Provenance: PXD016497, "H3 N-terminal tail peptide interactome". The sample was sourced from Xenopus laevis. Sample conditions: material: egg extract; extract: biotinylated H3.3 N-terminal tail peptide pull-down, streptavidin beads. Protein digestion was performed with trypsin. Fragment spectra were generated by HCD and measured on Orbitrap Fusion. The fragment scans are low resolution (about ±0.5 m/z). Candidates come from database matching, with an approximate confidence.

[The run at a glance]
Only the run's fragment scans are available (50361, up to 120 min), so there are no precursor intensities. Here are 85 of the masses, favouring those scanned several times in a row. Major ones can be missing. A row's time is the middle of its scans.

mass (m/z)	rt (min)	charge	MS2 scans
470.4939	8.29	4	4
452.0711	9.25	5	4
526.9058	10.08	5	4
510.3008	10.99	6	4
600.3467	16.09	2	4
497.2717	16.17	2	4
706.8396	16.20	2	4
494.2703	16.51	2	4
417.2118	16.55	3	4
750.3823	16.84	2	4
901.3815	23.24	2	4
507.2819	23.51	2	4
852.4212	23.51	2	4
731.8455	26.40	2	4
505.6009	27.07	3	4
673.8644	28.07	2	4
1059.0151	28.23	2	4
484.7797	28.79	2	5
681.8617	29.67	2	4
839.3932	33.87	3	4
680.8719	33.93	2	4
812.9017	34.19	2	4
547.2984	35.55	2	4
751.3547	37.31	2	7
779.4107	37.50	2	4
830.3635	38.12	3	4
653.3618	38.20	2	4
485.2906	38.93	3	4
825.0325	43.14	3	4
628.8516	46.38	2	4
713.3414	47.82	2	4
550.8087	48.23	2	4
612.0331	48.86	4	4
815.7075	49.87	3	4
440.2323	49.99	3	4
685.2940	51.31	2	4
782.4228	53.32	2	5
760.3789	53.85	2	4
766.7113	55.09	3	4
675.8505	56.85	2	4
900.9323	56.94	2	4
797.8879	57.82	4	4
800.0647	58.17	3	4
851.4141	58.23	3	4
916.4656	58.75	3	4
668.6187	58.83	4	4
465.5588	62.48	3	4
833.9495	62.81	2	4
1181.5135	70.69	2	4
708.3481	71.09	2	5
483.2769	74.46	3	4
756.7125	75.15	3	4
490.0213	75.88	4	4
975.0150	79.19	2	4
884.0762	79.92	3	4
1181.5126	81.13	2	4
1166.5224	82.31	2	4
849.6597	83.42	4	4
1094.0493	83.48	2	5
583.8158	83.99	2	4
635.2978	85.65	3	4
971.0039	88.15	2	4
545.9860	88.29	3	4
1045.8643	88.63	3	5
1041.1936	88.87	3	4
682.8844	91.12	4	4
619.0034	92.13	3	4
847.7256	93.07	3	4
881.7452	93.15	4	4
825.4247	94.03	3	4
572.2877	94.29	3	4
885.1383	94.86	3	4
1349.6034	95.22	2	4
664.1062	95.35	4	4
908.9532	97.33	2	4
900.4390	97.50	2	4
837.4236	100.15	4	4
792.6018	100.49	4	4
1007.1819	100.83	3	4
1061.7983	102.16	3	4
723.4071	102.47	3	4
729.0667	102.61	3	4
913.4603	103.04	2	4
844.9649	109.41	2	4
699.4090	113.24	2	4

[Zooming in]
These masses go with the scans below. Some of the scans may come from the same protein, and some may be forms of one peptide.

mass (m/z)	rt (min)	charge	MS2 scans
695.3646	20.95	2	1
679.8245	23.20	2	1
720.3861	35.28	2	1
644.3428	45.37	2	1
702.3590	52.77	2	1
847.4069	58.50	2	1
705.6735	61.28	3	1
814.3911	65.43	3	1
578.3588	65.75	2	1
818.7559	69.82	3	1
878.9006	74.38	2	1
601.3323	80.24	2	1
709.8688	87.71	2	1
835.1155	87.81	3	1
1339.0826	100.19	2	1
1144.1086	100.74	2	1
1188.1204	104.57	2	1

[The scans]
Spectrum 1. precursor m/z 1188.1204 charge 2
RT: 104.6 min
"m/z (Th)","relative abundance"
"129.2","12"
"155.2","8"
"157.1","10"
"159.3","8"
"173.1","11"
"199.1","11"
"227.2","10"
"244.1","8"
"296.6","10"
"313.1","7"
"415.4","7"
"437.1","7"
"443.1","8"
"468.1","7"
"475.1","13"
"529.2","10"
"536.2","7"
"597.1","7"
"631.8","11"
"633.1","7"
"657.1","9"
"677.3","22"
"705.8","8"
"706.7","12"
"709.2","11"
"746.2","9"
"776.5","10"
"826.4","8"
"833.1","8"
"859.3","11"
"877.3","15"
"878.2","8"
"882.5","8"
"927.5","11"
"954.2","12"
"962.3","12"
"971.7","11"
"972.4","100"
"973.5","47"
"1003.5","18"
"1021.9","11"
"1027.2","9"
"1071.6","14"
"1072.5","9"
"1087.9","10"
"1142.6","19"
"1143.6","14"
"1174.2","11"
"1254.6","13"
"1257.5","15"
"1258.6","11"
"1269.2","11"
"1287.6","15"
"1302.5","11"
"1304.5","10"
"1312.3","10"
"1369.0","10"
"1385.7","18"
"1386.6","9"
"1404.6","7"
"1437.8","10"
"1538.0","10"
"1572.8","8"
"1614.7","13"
Fragment assignments: 199.1 = a2, 227.2 = b2, 475.1 = y4, 597.1 = b6-H2O, 677.3 = y6, 776.5 = y7, 859.3 = b8-H2O, 877.3 = b8, 878.2 = b8 iso1, 962.3 = a9, 972.4 = y9 or b9-H2O, 1071.6 = y10, 1072.5 = y10 iso1, 1142.6 = y11, 1143.6 = y11 iso1, 1257.5 = y12, 1258.6 = y12 iso1, 1304.5 = b12, 1385.7 = y13
Call: LLEGDSFDLQDAVPVVTTQTVK
Certainty: 90%

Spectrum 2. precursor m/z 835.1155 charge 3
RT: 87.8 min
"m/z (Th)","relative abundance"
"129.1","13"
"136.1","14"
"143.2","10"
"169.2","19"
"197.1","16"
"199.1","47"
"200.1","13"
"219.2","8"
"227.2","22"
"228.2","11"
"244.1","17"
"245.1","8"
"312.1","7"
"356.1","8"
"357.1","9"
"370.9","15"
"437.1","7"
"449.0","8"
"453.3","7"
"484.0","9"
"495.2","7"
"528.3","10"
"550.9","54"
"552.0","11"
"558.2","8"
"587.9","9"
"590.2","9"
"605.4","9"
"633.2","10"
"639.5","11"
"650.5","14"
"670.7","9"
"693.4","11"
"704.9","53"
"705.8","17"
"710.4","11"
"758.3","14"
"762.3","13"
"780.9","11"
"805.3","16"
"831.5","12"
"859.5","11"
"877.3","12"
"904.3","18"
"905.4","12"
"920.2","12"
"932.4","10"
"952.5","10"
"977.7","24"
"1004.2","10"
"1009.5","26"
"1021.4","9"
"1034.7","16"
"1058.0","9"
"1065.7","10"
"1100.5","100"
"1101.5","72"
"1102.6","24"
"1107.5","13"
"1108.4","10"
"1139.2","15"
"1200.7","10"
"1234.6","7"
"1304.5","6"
Against scan 1, this peptide measures about 128.10 Da heavier. Recurring here: that scan's b2, b8 and b12. Moved by the same mass: scan 1's y6 to 805.3 (y7 here), y7 to 904.3 (y8 here).
Fragment assignments: 199.1 = a2, 227.2 = b2, 356.1 = b3, 357.1 = y3-NH3, 528.3 = b5, 550.9 = y10++, 693.4 = y13++ or b13-H2O++, 762.3 = b7, 805.3 = y7, 877.3 = b8, 904.3 = y8, 905.4 = y8 iso1, 1065.7 = b20++ or y20-H2O++, 1100.5 = y10, 1101.5 = y10 iso1, 1139.2 = y21++, 1304.5 = b12
Call: LLEGDSFDLQDAVPVVTTQTVKK
Certainty: 99%

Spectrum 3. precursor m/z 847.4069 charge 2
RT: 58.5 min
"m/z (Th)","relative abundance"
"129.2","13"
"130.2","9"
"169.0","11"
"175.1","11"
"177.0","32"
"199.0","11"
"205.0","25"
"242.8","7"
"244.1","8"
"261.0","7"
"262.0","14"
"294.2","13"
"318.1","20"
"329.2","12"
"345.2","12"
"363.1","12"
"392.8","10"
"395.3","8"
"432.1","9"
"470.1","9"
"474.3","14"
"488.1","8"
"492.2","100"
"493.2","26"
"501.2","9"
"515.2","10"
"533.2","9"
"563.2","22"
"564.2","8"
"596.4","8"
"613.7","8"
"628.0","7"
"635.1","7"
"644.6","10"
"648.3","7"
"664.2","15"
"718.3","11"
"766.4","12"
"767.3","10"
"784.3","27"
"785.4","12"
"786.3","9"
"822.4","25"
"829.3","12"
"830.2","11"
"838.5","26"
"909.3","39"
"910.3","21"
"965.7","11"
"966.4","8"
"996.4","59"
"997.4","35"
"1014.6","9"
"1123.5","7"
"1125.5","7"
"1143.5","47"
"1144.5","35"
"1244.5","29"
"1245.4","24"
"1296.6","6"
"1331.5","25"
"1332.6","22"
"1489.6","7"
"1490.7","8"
Fragment assignments: 177.0 = a2, 205.0 = b2, 244.1 = b3-H2O, 262.0 = b3, 294.2 = y2, 345.2 = b4-H2O, 363.1 = b4, 395.3 = y3, 432.1 = b5-H2O, 492.2 = y4, 493.2 = y4 iso1, 533.2 = b6-H2O, 563.2 = y5, 564.2 = y5 iso1, 613.7 = y12-H2O++, 664.2 = y6, 822.4 = y8, 838.5 = prec-H2O++, 909.3 = y9, 910.3 = y9 iso1, 996.4 = y10, 997.4 = y10 iso1, 1125.5 = y11-H2O, 1143.5 = y11, 1144.5 = y11 iso1, 1244.5 = y12, 1245.4 = y12 iso1, 1331.5 = y13, 1332.6 = y13 iso1, 1489.6 = y15, 1490.7 = y15 iso1
Call: GFGTSTFSSGTTAPTFK
Certainty: 99%

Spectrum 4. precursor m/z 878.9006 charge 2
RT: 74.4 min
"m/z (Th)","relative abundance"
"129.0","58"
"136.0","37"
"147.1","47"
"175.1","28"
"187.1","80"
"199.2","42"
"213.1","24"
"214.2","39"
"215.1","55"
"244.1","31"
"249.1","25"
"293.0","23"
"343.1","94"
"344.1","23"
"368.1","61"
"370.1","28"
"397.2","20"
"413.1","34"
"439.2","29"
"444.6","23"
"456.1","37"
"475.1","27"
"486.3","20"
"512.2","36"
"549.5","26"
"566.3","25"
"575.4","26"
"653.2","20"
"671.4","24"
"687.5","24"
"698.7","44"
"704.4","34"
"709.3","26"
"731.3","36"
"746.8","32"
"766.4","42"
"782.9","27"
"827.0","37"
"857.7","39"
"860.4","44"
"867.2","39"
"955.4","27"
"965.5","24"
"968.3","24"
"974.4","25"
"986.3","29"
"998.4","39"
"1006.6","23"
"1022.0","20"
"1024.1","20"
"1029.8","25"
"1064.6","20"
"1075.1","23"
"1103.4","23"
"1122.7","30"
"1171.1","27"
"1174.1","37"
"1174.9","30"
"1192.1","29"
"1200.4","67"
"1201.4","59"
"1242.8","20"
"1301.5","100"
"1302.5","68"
Fragment assignments: 129.0 = y1-H2O, 136.0 = Y immonium, 147.1 = y1, 187.1 = a2, 215.1 = b2, 343.1 = b3, 439.2 = b4-NH3, 456.1 = b4, 486.3 = y4-H2O, 575.4 = y5, 704.4 = y6, 867.2 = y7, 998.4 = y8, 1200.4 = y10, 1201.4 = y10 iso1, 1301.5 = y11, 1302.5 = y11 iso1
Call: DVQLTSDMYEADLEK
Certainty: 99%

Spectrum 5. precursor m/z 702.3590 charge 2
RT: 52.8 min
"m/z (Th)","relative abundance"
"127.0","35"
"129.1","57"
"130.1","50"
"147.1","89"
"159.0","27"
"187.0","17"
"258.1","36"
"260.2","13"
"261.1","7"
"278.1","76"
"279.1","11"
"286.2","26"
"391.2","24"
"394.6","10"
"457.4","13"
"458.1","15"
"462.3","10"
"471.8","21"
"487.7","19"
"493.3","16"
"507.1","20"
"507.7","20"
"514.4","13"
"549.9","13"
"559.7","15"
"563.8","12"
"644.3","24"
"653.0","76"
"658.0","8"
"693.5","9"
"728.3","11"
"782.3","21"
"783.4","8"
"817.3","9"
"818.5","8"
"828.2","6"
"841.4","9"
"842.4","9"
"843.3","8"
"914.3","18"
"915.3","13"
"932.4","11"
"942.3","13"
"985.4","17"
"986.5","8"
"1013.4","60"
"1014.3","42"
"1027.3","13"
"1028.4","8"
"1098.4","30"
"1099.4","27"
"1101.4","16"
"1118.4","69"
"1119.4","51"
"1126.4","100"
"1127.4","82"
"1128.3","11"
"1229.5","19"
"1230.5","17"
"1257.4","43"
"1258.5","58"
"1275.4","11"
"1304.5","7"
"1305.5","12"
Fragment assignments: 129.1 = y1-H2O, 147.1 = y1, 258.1 = b2, 391.2 = y3, 462.3 = y4, 471.8 = b9++, 507.7 = y9-H2O++ or b10++, 693.5 = prec-H2O++, 817.3 = y7, 1013.4 = b10, 1014.3 = b10 iso1, 1257.4 = b12
Call: KEGGSQQKVADEK
Certainty: 65%
Lower-ranked matches: KRM(ox)GPGATAGGQEK, 5%; other, 30%
Different peptides fit this precursor.

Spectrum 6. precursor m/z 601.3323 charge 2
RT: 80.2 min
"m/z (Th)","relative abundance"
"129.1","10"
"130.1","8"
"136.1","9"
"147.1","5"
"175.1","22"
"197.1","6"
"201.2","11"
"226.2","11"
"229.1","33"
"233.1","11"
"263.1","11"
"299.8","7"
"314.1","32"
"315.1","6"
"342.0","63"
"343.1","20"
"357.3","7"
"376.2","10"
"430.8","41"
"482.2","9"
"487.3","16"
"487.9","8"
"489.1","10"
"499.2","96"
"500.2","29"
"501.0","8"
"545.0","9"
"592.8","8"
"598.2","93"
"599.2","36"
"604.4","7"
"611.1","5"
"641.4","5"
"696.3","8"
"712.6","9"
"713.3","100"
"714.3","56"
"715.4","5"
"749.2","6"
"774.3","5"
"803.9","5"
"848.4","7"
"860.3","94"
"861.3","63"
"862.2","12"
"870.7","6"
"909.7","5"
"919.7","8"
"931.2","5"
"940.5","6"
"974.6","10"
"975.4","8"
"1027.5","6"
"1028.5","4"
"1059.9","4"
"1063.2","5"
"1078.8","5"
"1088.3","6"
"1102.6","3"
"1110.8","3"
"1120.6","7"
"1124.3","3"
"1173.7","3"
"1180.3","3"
Fragment assignments: 175.1 = y1, 229.1 = b2, 299.8 = y5++, 314.1 = a3, 342.0 = b3, 357.3 = y6++, 430.8 = y7++, 482.2 = y4-NH3, 487.3 = y8++, 489.1 = b4, 499.2 = y4, 500.2 = y4 iso1, 545.0 = y9++, 598.2 = y5, 599.2 = y5 iso1, 696.3 = y6-NH3, 713.3 = y6, 714.3 = y6 iso1, 860.3 = y7, 861.3 = y7 iso1, 1027.5 = b9, 1028.5 = b9 iso1
Call: (ac)-ADLFDVPKVR
Certainty: 99%

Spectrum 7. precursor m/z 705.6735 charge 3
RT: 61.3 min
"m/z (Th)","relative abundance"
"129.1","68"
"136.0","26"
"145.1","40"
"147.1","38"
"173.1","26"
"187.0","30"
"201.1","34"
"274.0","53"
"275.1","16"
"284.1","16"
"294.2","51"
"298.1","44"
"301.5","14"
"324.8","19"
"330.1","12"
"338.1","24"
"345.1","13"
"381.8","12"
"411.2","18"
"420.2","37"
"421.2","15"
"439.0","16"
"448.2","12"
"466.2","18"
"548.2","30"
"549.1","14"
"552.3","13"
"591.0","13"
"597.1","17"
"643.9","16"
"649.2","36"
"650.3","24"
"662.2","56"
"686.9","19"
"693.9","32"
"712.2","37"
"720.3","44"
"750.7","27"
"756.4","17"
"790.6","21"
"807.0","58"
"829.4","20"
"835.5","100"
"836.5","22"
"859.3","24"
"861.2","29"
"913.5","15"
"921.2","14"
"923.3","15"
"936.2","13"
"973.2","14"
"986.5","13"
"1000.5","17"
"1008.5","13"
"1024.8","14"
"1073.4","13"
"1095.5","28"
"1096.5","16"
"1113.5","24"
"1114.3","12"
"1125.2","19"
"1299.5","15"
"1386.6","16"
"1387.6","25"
Fragment assignments: 129.1 = y1-H2O, 145.1 = b2, 147.1 = y1, 274.0 = b3, 294.2 = y2, 345.1 = b4, 448.2 = y4-H2O, 466.2 = y4, 548.2 = y10++, 591.0 = y17+++, 662.2 = y6, 693.9 = y13++, 790.6 = y7, 807.0 = y15++, 835.5 = y16++, 861.2 = y8, 1008.5 = y9, 1095.5 = y10, 1096.5 = y10 iso1, 1299.5 = y12, 1386.6 = y13
Call: SGEATGPESGFSFAKPVGDFK
Certainty: 99%

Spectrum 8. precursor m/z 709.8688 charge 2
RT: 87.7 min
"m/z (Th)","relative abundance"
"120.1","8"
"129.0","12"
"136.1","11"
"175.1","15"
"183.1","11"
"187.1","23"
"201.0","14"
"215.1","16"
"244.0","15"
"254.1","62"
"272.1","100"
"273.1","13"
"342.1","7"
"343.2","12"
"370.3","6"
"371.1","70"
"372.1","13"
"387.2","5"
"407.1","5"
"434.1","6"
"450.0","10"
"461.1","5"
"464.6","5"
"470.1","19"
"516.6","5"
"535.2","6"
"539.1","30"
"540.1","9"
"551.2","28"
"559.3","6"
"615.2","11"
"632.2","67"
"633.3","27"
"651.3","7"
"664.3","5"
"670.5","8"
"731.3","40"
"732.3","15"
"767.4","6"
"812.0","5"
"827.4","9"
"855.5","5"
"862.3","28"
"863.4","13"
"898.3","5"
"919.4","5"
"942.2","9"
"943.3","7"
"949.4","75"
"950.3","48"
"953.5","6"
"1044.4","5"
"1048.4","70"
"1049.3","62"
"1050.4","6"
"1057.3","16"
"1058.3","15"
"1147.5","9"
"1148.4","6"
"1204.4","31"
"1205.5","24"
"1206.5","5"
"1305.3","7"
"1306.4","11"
Fragment assignments: 175.1 = y1, 183.1 = b2-H2O, 201.0 = b2, 244.0 = a3 or y2-H2O, 254.1 = b3-H2O, 272.1 = b3, 343.2 = a4, 371.1 = b4, 372.1 = b4 iso1, 434.1 = y4, 470.1 = b5, 535.2 = y5, 539.1 = b6-H2O, 540.1 = b6-H2O iso1, 615.2 = y6-NH3, 632.2 = y6, 633.3 = y6 iso1, 731.3 = y7, 732.3 = y7 iso1, 862.3 = y8, 863.4 = y8 iso1, 949.4 = y9, 950.3 = y9 iso1, 1048.4 = y10, 1147.5 = y11, 1148.4 = y11 iso1
Call: (ac)-ASAVVSMVPTTASR
Certainty: 99%

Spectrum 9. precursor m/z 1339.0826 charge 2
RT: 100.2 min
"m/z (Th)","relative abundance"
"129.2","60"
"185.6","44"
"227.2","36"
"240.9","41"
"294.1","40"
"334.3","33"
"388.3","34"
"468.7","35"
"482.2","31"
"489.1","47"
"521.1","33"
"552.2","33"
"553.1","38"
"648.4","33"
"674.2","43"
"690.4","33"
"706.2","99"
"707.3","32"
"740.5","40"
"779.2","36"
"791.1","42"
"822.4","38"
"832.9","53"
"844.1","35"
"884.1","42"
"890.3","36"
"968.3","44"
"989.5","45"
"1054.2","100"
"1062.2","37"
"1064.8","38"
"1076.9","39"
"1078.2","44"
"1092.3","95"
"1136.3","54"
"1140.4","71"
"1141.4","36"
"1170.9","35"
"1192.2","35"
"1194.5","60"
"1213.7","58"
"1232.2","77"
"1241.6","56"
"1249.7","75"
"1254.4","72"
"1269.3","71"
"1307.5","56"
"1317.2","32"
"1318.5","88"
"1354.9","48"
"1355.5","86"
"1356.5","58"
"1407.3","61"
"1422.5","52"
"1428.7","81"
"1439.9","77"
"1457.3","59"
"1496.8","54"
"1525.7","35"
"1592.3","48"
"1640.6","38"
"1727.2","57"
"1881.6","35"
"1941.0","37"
Fragment assignments: 294.1 = y2, 521.1 = y4, 706.2 = y6, 707.3 = y6 iso1, 779.2 = b7, 890.3 = b8-H2O, 968.3 = y8, 1140.4 = y10, 1141.4 = y10 iso1, 1241.6 = y11, 1355.5 = y12, 1356.5 = y12 iso1, 1525.7 = y14, 1640.6 = y15
Call: YDSGQDLEEDGLNTGDFDANNIFK
Certainty: 90%

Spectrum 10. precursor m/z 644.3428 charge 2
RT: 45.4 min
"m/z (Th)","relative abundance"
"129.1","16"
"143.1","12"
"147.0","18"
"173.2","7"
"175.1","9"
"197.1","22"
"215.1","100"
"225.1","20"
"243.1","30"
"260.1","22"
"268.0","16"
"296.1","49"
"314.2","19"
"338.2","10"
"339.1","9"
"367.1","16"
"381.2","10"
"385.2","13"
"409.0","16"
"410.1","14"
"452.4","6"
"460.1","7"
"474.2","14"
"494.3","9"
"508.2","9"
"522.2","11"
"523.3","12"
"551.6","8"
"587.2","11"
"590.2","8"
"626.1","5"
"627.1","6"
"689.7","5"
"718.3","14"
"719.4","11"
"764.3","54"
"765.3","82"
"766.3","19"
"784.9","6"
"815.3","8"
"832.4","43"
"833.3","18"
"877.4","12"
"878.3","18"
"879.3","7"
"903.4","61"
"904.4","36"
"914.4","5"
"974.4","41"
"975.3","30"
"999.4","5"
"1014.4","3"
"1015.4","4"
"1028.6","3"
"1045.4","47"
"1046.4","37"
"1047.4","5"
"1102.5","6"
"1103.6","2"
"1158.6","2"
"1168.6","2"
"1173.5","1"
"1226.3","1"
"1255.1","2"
Fragment assignments: 129.1 = y1-H2O, 147.0 = y1, 215.1 = a2, 225.1 = b2-H2O, 243.1 = b2, 260.1 = y2, 296.1 = b3-H2O, 314.2 = b3, 367.1 = b4-H2O, 385.2 = b4, 452.4 = y8++, 474.2 = y4, 523.3 = y10++, 718.3 = y6, 815.3 = y7-NH3, 832.4 = y7, 833.3 = y7 iso1, 903.4 = y8, 904.4 = y8 iso1, 974.4 = y9, 975.3 = y9 iso1, 1045.4 = y10, 1046.4 = y10 iso1, 1158.6 = y11
Call: ELAAANEDTILK
Certainty: 99%

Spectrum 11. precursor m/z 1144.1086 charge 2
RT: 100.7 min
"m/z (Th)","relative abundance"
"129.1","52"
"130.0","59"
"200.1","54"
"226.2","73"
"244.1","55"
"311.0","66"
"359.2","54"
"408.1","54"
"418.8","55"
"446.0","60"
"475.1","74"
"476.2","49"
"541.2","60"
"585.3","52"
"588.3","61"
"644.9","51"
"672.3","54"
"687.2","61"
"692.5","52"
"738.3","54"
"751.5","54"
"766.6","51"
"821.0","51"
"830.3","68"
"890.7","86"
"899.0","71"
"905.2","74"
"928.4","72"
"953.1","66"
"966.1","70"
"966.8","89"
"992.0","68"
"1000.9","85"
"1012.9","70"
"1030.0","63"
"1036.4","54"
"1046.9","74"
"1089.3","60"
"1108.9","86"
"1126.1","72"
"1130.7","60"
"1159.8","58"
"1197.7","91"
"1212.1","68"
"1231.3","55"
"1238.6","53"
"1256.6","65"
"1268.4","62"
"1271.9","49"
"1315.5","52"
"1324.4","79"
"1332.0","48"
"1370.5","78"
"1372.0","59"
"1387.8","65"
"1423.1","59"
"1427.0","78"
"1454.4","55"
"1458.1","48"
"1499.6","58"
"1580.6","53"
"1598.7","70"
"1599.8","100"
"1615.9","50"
Fragment assignments: 200.1 = a2, 475.1 = y4, 585.3 = y10++, 588.3 = y5, 928.4 = y8, 1256.6 = y11, 1370.5 = y12, 1499.6 = y13, 1598.7 = y14
Call: QVFNSIVENSQLVLQIDNAR
Certainty: 90%

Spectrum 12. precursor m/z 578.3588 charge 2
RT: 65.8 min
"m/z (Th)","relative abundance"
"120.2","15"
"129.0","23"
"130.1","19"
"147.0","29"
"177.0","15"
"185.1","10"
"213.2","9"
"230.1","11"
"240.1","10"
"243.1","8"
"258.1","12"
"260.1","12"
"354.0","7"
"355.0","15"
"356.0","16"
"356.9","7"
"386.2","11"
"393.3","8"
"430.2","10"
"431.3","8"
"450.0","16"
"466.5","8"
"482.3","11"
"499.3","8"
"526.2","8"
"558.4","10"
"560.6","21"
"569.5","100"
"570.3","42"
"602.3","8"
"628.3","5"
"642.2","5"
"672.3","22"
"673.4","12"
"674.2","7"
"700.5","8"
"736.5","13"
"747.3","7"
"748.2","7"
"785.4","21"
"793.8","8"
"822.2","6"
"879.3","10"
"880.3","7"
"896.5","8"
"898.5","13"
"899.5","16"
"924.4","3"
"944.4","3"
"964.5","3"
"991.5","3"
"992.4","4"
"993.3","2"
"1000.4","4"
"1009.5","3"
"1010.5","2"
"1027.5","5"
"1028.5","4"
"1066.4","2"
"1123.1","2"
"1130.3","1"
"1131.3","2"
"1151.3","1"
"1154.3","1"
Fragment assignments: 129.0 = y1-H2O, 147.0 = y1, 240.1 = b2-NH3, 243.1 = y2-NH3, 260.1 = y2, 558.4 = y5, 569.5 = prec-H2O++, 570.3 = prec-NH3++, 673.4 = y6, 674.2 = y6 iso1, 896.5 = b8, 899.5 = y8, 991.5 = b9-H2O, 992.4 = b9-NH3, 993.3 = b9-NH3 iso1, 1009.5 = b9, 1027.5 = y9
Call: QKIIDAQVIK
Certainty: 60%
Lower-ranked matches: KQLRQIELK, 30%
Different peptides fit this precursor.

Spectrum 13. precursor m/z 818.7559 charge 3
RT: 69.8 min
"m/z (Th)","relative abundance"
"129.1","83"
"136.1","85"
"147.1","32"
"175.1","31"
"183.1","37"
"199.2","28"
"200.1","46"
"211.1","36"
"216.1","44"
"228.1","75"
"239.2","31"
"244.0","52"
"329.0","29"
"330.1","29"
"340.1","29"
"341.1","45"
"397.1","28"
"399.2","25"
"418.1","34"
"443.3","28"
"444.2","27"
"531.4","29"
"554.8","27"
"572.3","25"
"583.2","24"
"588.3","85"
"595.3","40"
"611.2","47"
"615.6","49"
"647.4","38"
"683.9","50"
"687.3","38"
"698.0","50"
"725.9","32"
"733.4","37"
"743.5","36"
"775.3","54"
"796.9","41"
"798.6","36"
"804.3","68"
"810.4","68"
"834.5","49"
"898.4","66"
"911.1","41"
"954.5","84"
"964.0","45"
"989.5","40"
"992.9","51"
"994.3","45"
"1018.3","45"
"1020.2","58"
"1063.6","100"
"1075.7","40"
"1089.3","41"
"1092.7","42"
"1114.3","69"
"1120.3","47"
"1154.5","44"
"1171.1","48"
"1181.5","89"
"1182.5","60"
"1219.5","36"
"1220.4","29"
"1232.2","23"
Fragment assignments: 129.1 = y1-H2O, 147.1 = y1, 200.1 = a2, 228.1 = b2, 329.0 = b3, 399.2 = b4-NH3, 531.4 = y4, 588.3 = y5, 683.9 = y12++, 687.3 = y6, 733.4 = y13++, 834.5 = y7, 898.4 = y16++, 954.5 = y17++, 989.5 = b9, 1020.2 = y18++, 1063.6 = y19++, 1114.3 = y20++, 1154.5 = b21++, 1171.1 = y21++, 1181.5 = y10, 1182.5 = y10 iso1
Call: INTSMLSQNVGKPVC(triox)FVGRVEK
Certainty: 85%
Lower-ranked matches: other, 15%

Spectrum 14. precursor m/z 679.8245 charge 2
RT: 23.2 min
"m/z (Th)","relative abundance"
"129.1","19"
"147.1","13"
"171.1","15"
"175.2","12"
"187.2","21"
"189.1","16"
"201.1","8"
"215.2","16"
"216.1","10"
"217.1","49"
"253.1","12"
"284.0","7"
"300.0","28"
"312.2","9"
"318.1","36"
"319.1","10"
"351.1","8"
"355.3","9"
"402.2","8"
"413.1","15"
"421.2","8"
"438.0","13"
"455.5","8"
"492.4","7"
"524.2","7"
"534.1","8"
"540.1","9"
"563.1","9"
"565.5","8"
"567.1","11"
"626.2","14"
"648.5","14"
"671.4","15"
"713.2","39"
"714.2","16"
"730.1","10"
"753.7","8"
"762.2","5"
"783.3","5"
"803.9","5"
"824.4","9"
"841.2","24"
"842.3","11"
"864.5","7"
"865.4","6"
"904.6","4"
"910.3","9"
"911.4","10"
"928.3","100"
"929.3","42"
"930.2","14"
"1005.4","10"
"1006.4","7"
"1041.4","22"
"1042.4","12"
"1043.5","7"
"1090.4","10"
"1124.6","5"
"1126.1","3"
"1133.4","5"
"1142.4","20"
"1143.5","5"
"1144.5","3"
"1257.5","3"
Fragment assignments: 129.1 = y1-H2O, 147.1 = y1, 189.1 = a2, 217.1 = b2, 300.0 = b3-H2O, 318.1 = b3, 351.1 = y3, 413.1 = b4-H2O, 438.0 = y4, 626.2 = y6, 713.2 = y7, 714.2 = y7 iso1, 824.4 = y8-NH3, 841.2 = y8, 842.3 = y8 iso1, 910.3 = y9-H2O, 911.4 = y9-NH3, 928.3 = y9, 929.3 = y9 iso1, 1041.4 = y10, 1042.4 = y10 iso1, 1124.6 = y11-H2O, 1142.4 = y11, 1143.5 = y11 iso1, 1257.5 = y12
Call: TDTLSQSSTSGFK
Certainty: 99%

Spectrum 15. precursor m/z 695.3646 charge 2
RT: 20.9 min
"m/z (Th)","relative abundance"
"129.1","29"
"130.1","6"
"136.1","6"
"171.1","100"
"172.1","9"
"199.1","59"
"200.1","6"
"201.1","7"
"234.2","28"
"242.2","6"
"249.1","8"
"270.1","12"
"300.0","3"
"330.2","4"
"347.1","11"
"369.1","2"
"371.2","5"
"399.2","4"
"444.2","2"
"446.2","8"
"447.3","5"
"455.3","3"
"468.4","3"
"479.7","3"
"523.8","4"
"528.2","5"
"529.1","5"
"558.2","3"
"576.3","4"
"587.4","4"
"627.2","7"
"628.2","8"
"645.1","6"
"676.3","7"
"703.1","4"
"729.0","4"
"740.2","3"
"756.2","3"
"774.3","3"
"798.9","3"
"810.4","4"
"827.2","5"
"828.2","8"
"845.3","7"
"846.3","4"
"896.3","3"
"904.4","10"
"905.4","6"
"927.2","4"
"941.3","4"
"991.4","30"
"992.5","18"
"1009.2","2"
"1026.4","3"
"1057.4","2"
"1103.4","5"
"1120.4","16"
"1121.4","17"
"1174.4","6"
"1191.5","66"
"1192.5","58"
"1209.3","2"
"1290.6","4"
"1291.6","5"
Fragment assignments: 171.1 = a2, 199.1 = b2, 234.2 = y2, 242.2 = a3, 270.1 = b3, 347.1 = y3, 371.2 = a4, 399.2 = b4, 446.2 = y4, 558.2 = y5-NH3, 676.3 = y6, 904.4 = y8, 905.4 = y8 iso1, 991.4 = y9, 992.5 = y9 iso1, 1026.4 = b10-NH3, 1103.4 = y10-NH3, 1120.4 = y10, 1174.4 = y11-NH3, 1191.5 = y11, 1192.5 = y11 iso1, 1290.6 = y12
Call: VVAESNNTEVIKS
Certainty: 99%

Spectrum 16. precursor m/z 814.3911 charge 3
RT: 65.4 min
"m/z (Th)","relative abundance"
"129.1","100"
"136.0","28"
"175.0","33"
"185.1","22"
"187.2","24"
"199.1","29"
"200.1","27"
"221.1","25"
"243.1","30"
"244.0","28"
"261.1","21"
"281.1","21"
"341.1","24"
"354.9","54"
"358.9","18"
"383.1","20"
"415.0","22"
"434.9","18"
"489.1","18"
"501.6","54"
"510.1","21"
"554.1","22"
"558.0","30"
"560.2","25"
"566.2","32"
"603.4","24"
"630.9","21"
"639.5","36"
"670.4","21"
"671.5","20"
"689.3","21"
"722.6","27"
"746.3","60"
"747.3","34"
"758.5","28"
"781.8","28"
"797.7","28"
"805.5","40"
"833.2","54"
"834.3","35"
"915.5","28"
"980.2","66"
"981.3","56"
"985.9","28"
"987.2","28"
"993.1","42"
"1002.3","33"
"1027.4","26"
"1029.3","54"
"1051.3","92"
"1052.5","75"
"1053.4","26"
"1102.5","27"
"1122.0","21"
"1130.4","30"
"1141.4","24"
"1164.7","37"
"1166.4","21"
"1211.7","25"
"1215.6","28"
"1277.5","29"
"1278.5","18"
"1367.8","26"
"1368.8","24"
Fragment assignments: 175.0 = y1, 358.9 = b6++, 501.6 = b9++, 560.2 = y5, 639.5 = b11++, 689.3 = y6, 746.3 = y7, 747.3 = y7 iso1, 833.2 = y8, 834.3 = y8 iso1, 980.2 = y9, 1002.3 = b9, 1051.3 = y10, 1052.5 = y10 iso1, 1130.4 = b10, 1164.7 = y11, 1277.5 = b11, 1278.5 = b11 iso1
Call: KVEEDDTANQFIAFSGEGQSLR
Certainty: 99%

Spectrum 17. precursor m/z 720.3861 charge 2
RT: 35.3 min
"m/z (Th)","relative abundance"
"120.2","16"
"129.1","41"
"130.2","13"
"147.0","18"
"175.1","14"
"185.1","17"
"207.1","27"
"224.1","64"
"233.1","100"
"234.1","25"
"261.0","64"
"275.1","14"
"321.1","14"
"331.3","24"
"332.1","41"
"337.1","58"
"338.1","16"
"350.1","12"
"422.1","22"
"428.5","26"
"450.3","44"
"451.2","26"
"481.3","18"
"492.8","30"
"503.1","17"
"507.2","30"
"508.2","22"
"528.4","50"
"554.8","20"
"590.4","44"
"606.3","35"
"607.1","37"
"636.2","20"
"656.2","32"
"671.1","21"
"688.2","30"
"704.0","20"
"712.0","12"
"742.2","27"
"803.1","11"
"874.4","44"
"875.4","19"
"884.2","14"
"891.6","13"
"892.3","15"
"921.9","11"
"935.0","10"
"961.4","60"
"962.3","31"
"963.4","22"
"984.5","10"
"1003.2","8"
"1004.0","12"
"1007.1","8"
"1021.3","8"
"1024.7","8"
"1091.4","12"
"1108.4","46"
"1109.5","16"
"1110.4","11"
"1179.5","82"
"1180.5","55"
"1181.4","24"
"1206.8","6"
Fragment assignments: 129.1 = y1-H2O, 147.0 = y1, 233.1 = a2, 261.0 = b2, 332.1 = b3, 481.3 = y9++, 503.1 = y4, 554.8 = y10++, 590.4 = y11++, 688.2 = y6, 874.4 = y8, 875.4 = y8 iso1, 961.4 = y9, 962.3 = y9 iso1, 1091.4 = y10-NH3, 1108.4 = y10, 1109.5 = y10 iso1, 1179.5 = y11, 1180.5 = y11 iso1
Call: FIAFSGEGQSLRK
Certainty: 99%

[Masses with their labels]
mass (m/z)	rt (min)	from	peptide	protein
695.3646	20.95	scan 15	VVAESNNTEVIKS	krt18-a (or a close relative)
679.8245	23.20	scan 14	TDTLSQSSTSGFK	nup153.S
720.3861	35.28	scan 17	FIAFSGEGQSLRK	ufd1.L
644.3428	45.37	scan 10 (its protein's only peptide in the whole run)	ELAAANEDTILK	Uncharacterized protein (A0A974I3Z8) (rests on one peptide)
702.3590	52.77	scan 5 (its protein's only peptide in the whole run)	KEGGSQQKVADEK (uncertain)	golga4.L, if the peptide is right (rests on one peptide)
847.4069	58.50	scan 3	GFGTSTFSSGTTAPTFK	nup153.S
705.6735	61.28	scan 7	SGEATGPESGFSFAKPVGDFK	nup153.S
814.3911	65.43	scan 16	KVEEDDTANQFIAFSGEGQSLR	ufd1.L
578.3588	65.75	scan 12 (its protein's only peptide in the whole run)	QKIIDAQVIK (uncertain)	dab2ip.L, if the peptide is right (rests on one peptide)
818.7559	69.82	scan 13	INTSMLSQNVGKPVC(triox)FVGRVEK	rpa3.L
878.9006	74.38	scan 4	DVQLTSDMYEADLEK	gkap1-a
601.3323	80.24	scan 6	(ac)-ADLFDVPKVR	rpa3.L
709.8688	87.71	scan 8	(ac)-ASAVVSMVPTTASR	gkap1-a
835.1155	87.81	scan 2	LLEGDSFDLQDAVPVVTTQTVKK	krt18-a (or a close relative)
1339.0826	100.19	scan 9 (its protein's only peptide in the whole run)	YDSGQDLEEDGLNTGDFDANNIFK	dnajc7.L (rests on one peptide)
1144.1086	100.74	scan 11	QVFNSIVENSQLVLQIDNAR	krt18-a (or a close relative)
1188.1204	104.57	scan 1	LLEGDSFDLQDAVPVVTTQTVK	krt18-a (or a close relative)

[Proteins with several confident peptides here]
- Scans 1, 2, 11 and 15: 4 peptides of Keratin, type I cytoskeletal 18-A (krt18-a, P08802). These scans cover residues 137-156, 381-403 and 416-428 of its 428 residues.
- Scans 3, 7 and 14: 3 peptides of Nuclear pore complex protein Nup153 (nup153.S, A0A1L8FSD4). These scans cover residues 932-948, 962-982 and 1026-1038 of its 1585 residues.
- Scans 4 and 8: 2 peptides of G kinase-anchoring protein 1-A (gkap1-a, Q6GNQ4). These scans cover residues 2-15 and 117-131 of its 361 residues.
- Scans 6 and 13: 2 peptides of LOC495401 protein (rpa3.L, Q5U510). These scans cover residues 2-33 of its 121 residues.
- Scans 16 and 17: 2 peptides of Ubiquitin recognition factor in ER-associated degradation protein 1 (ufd1.L, Q6INJ6). These scans cover residues 280-302 of its 307 residues.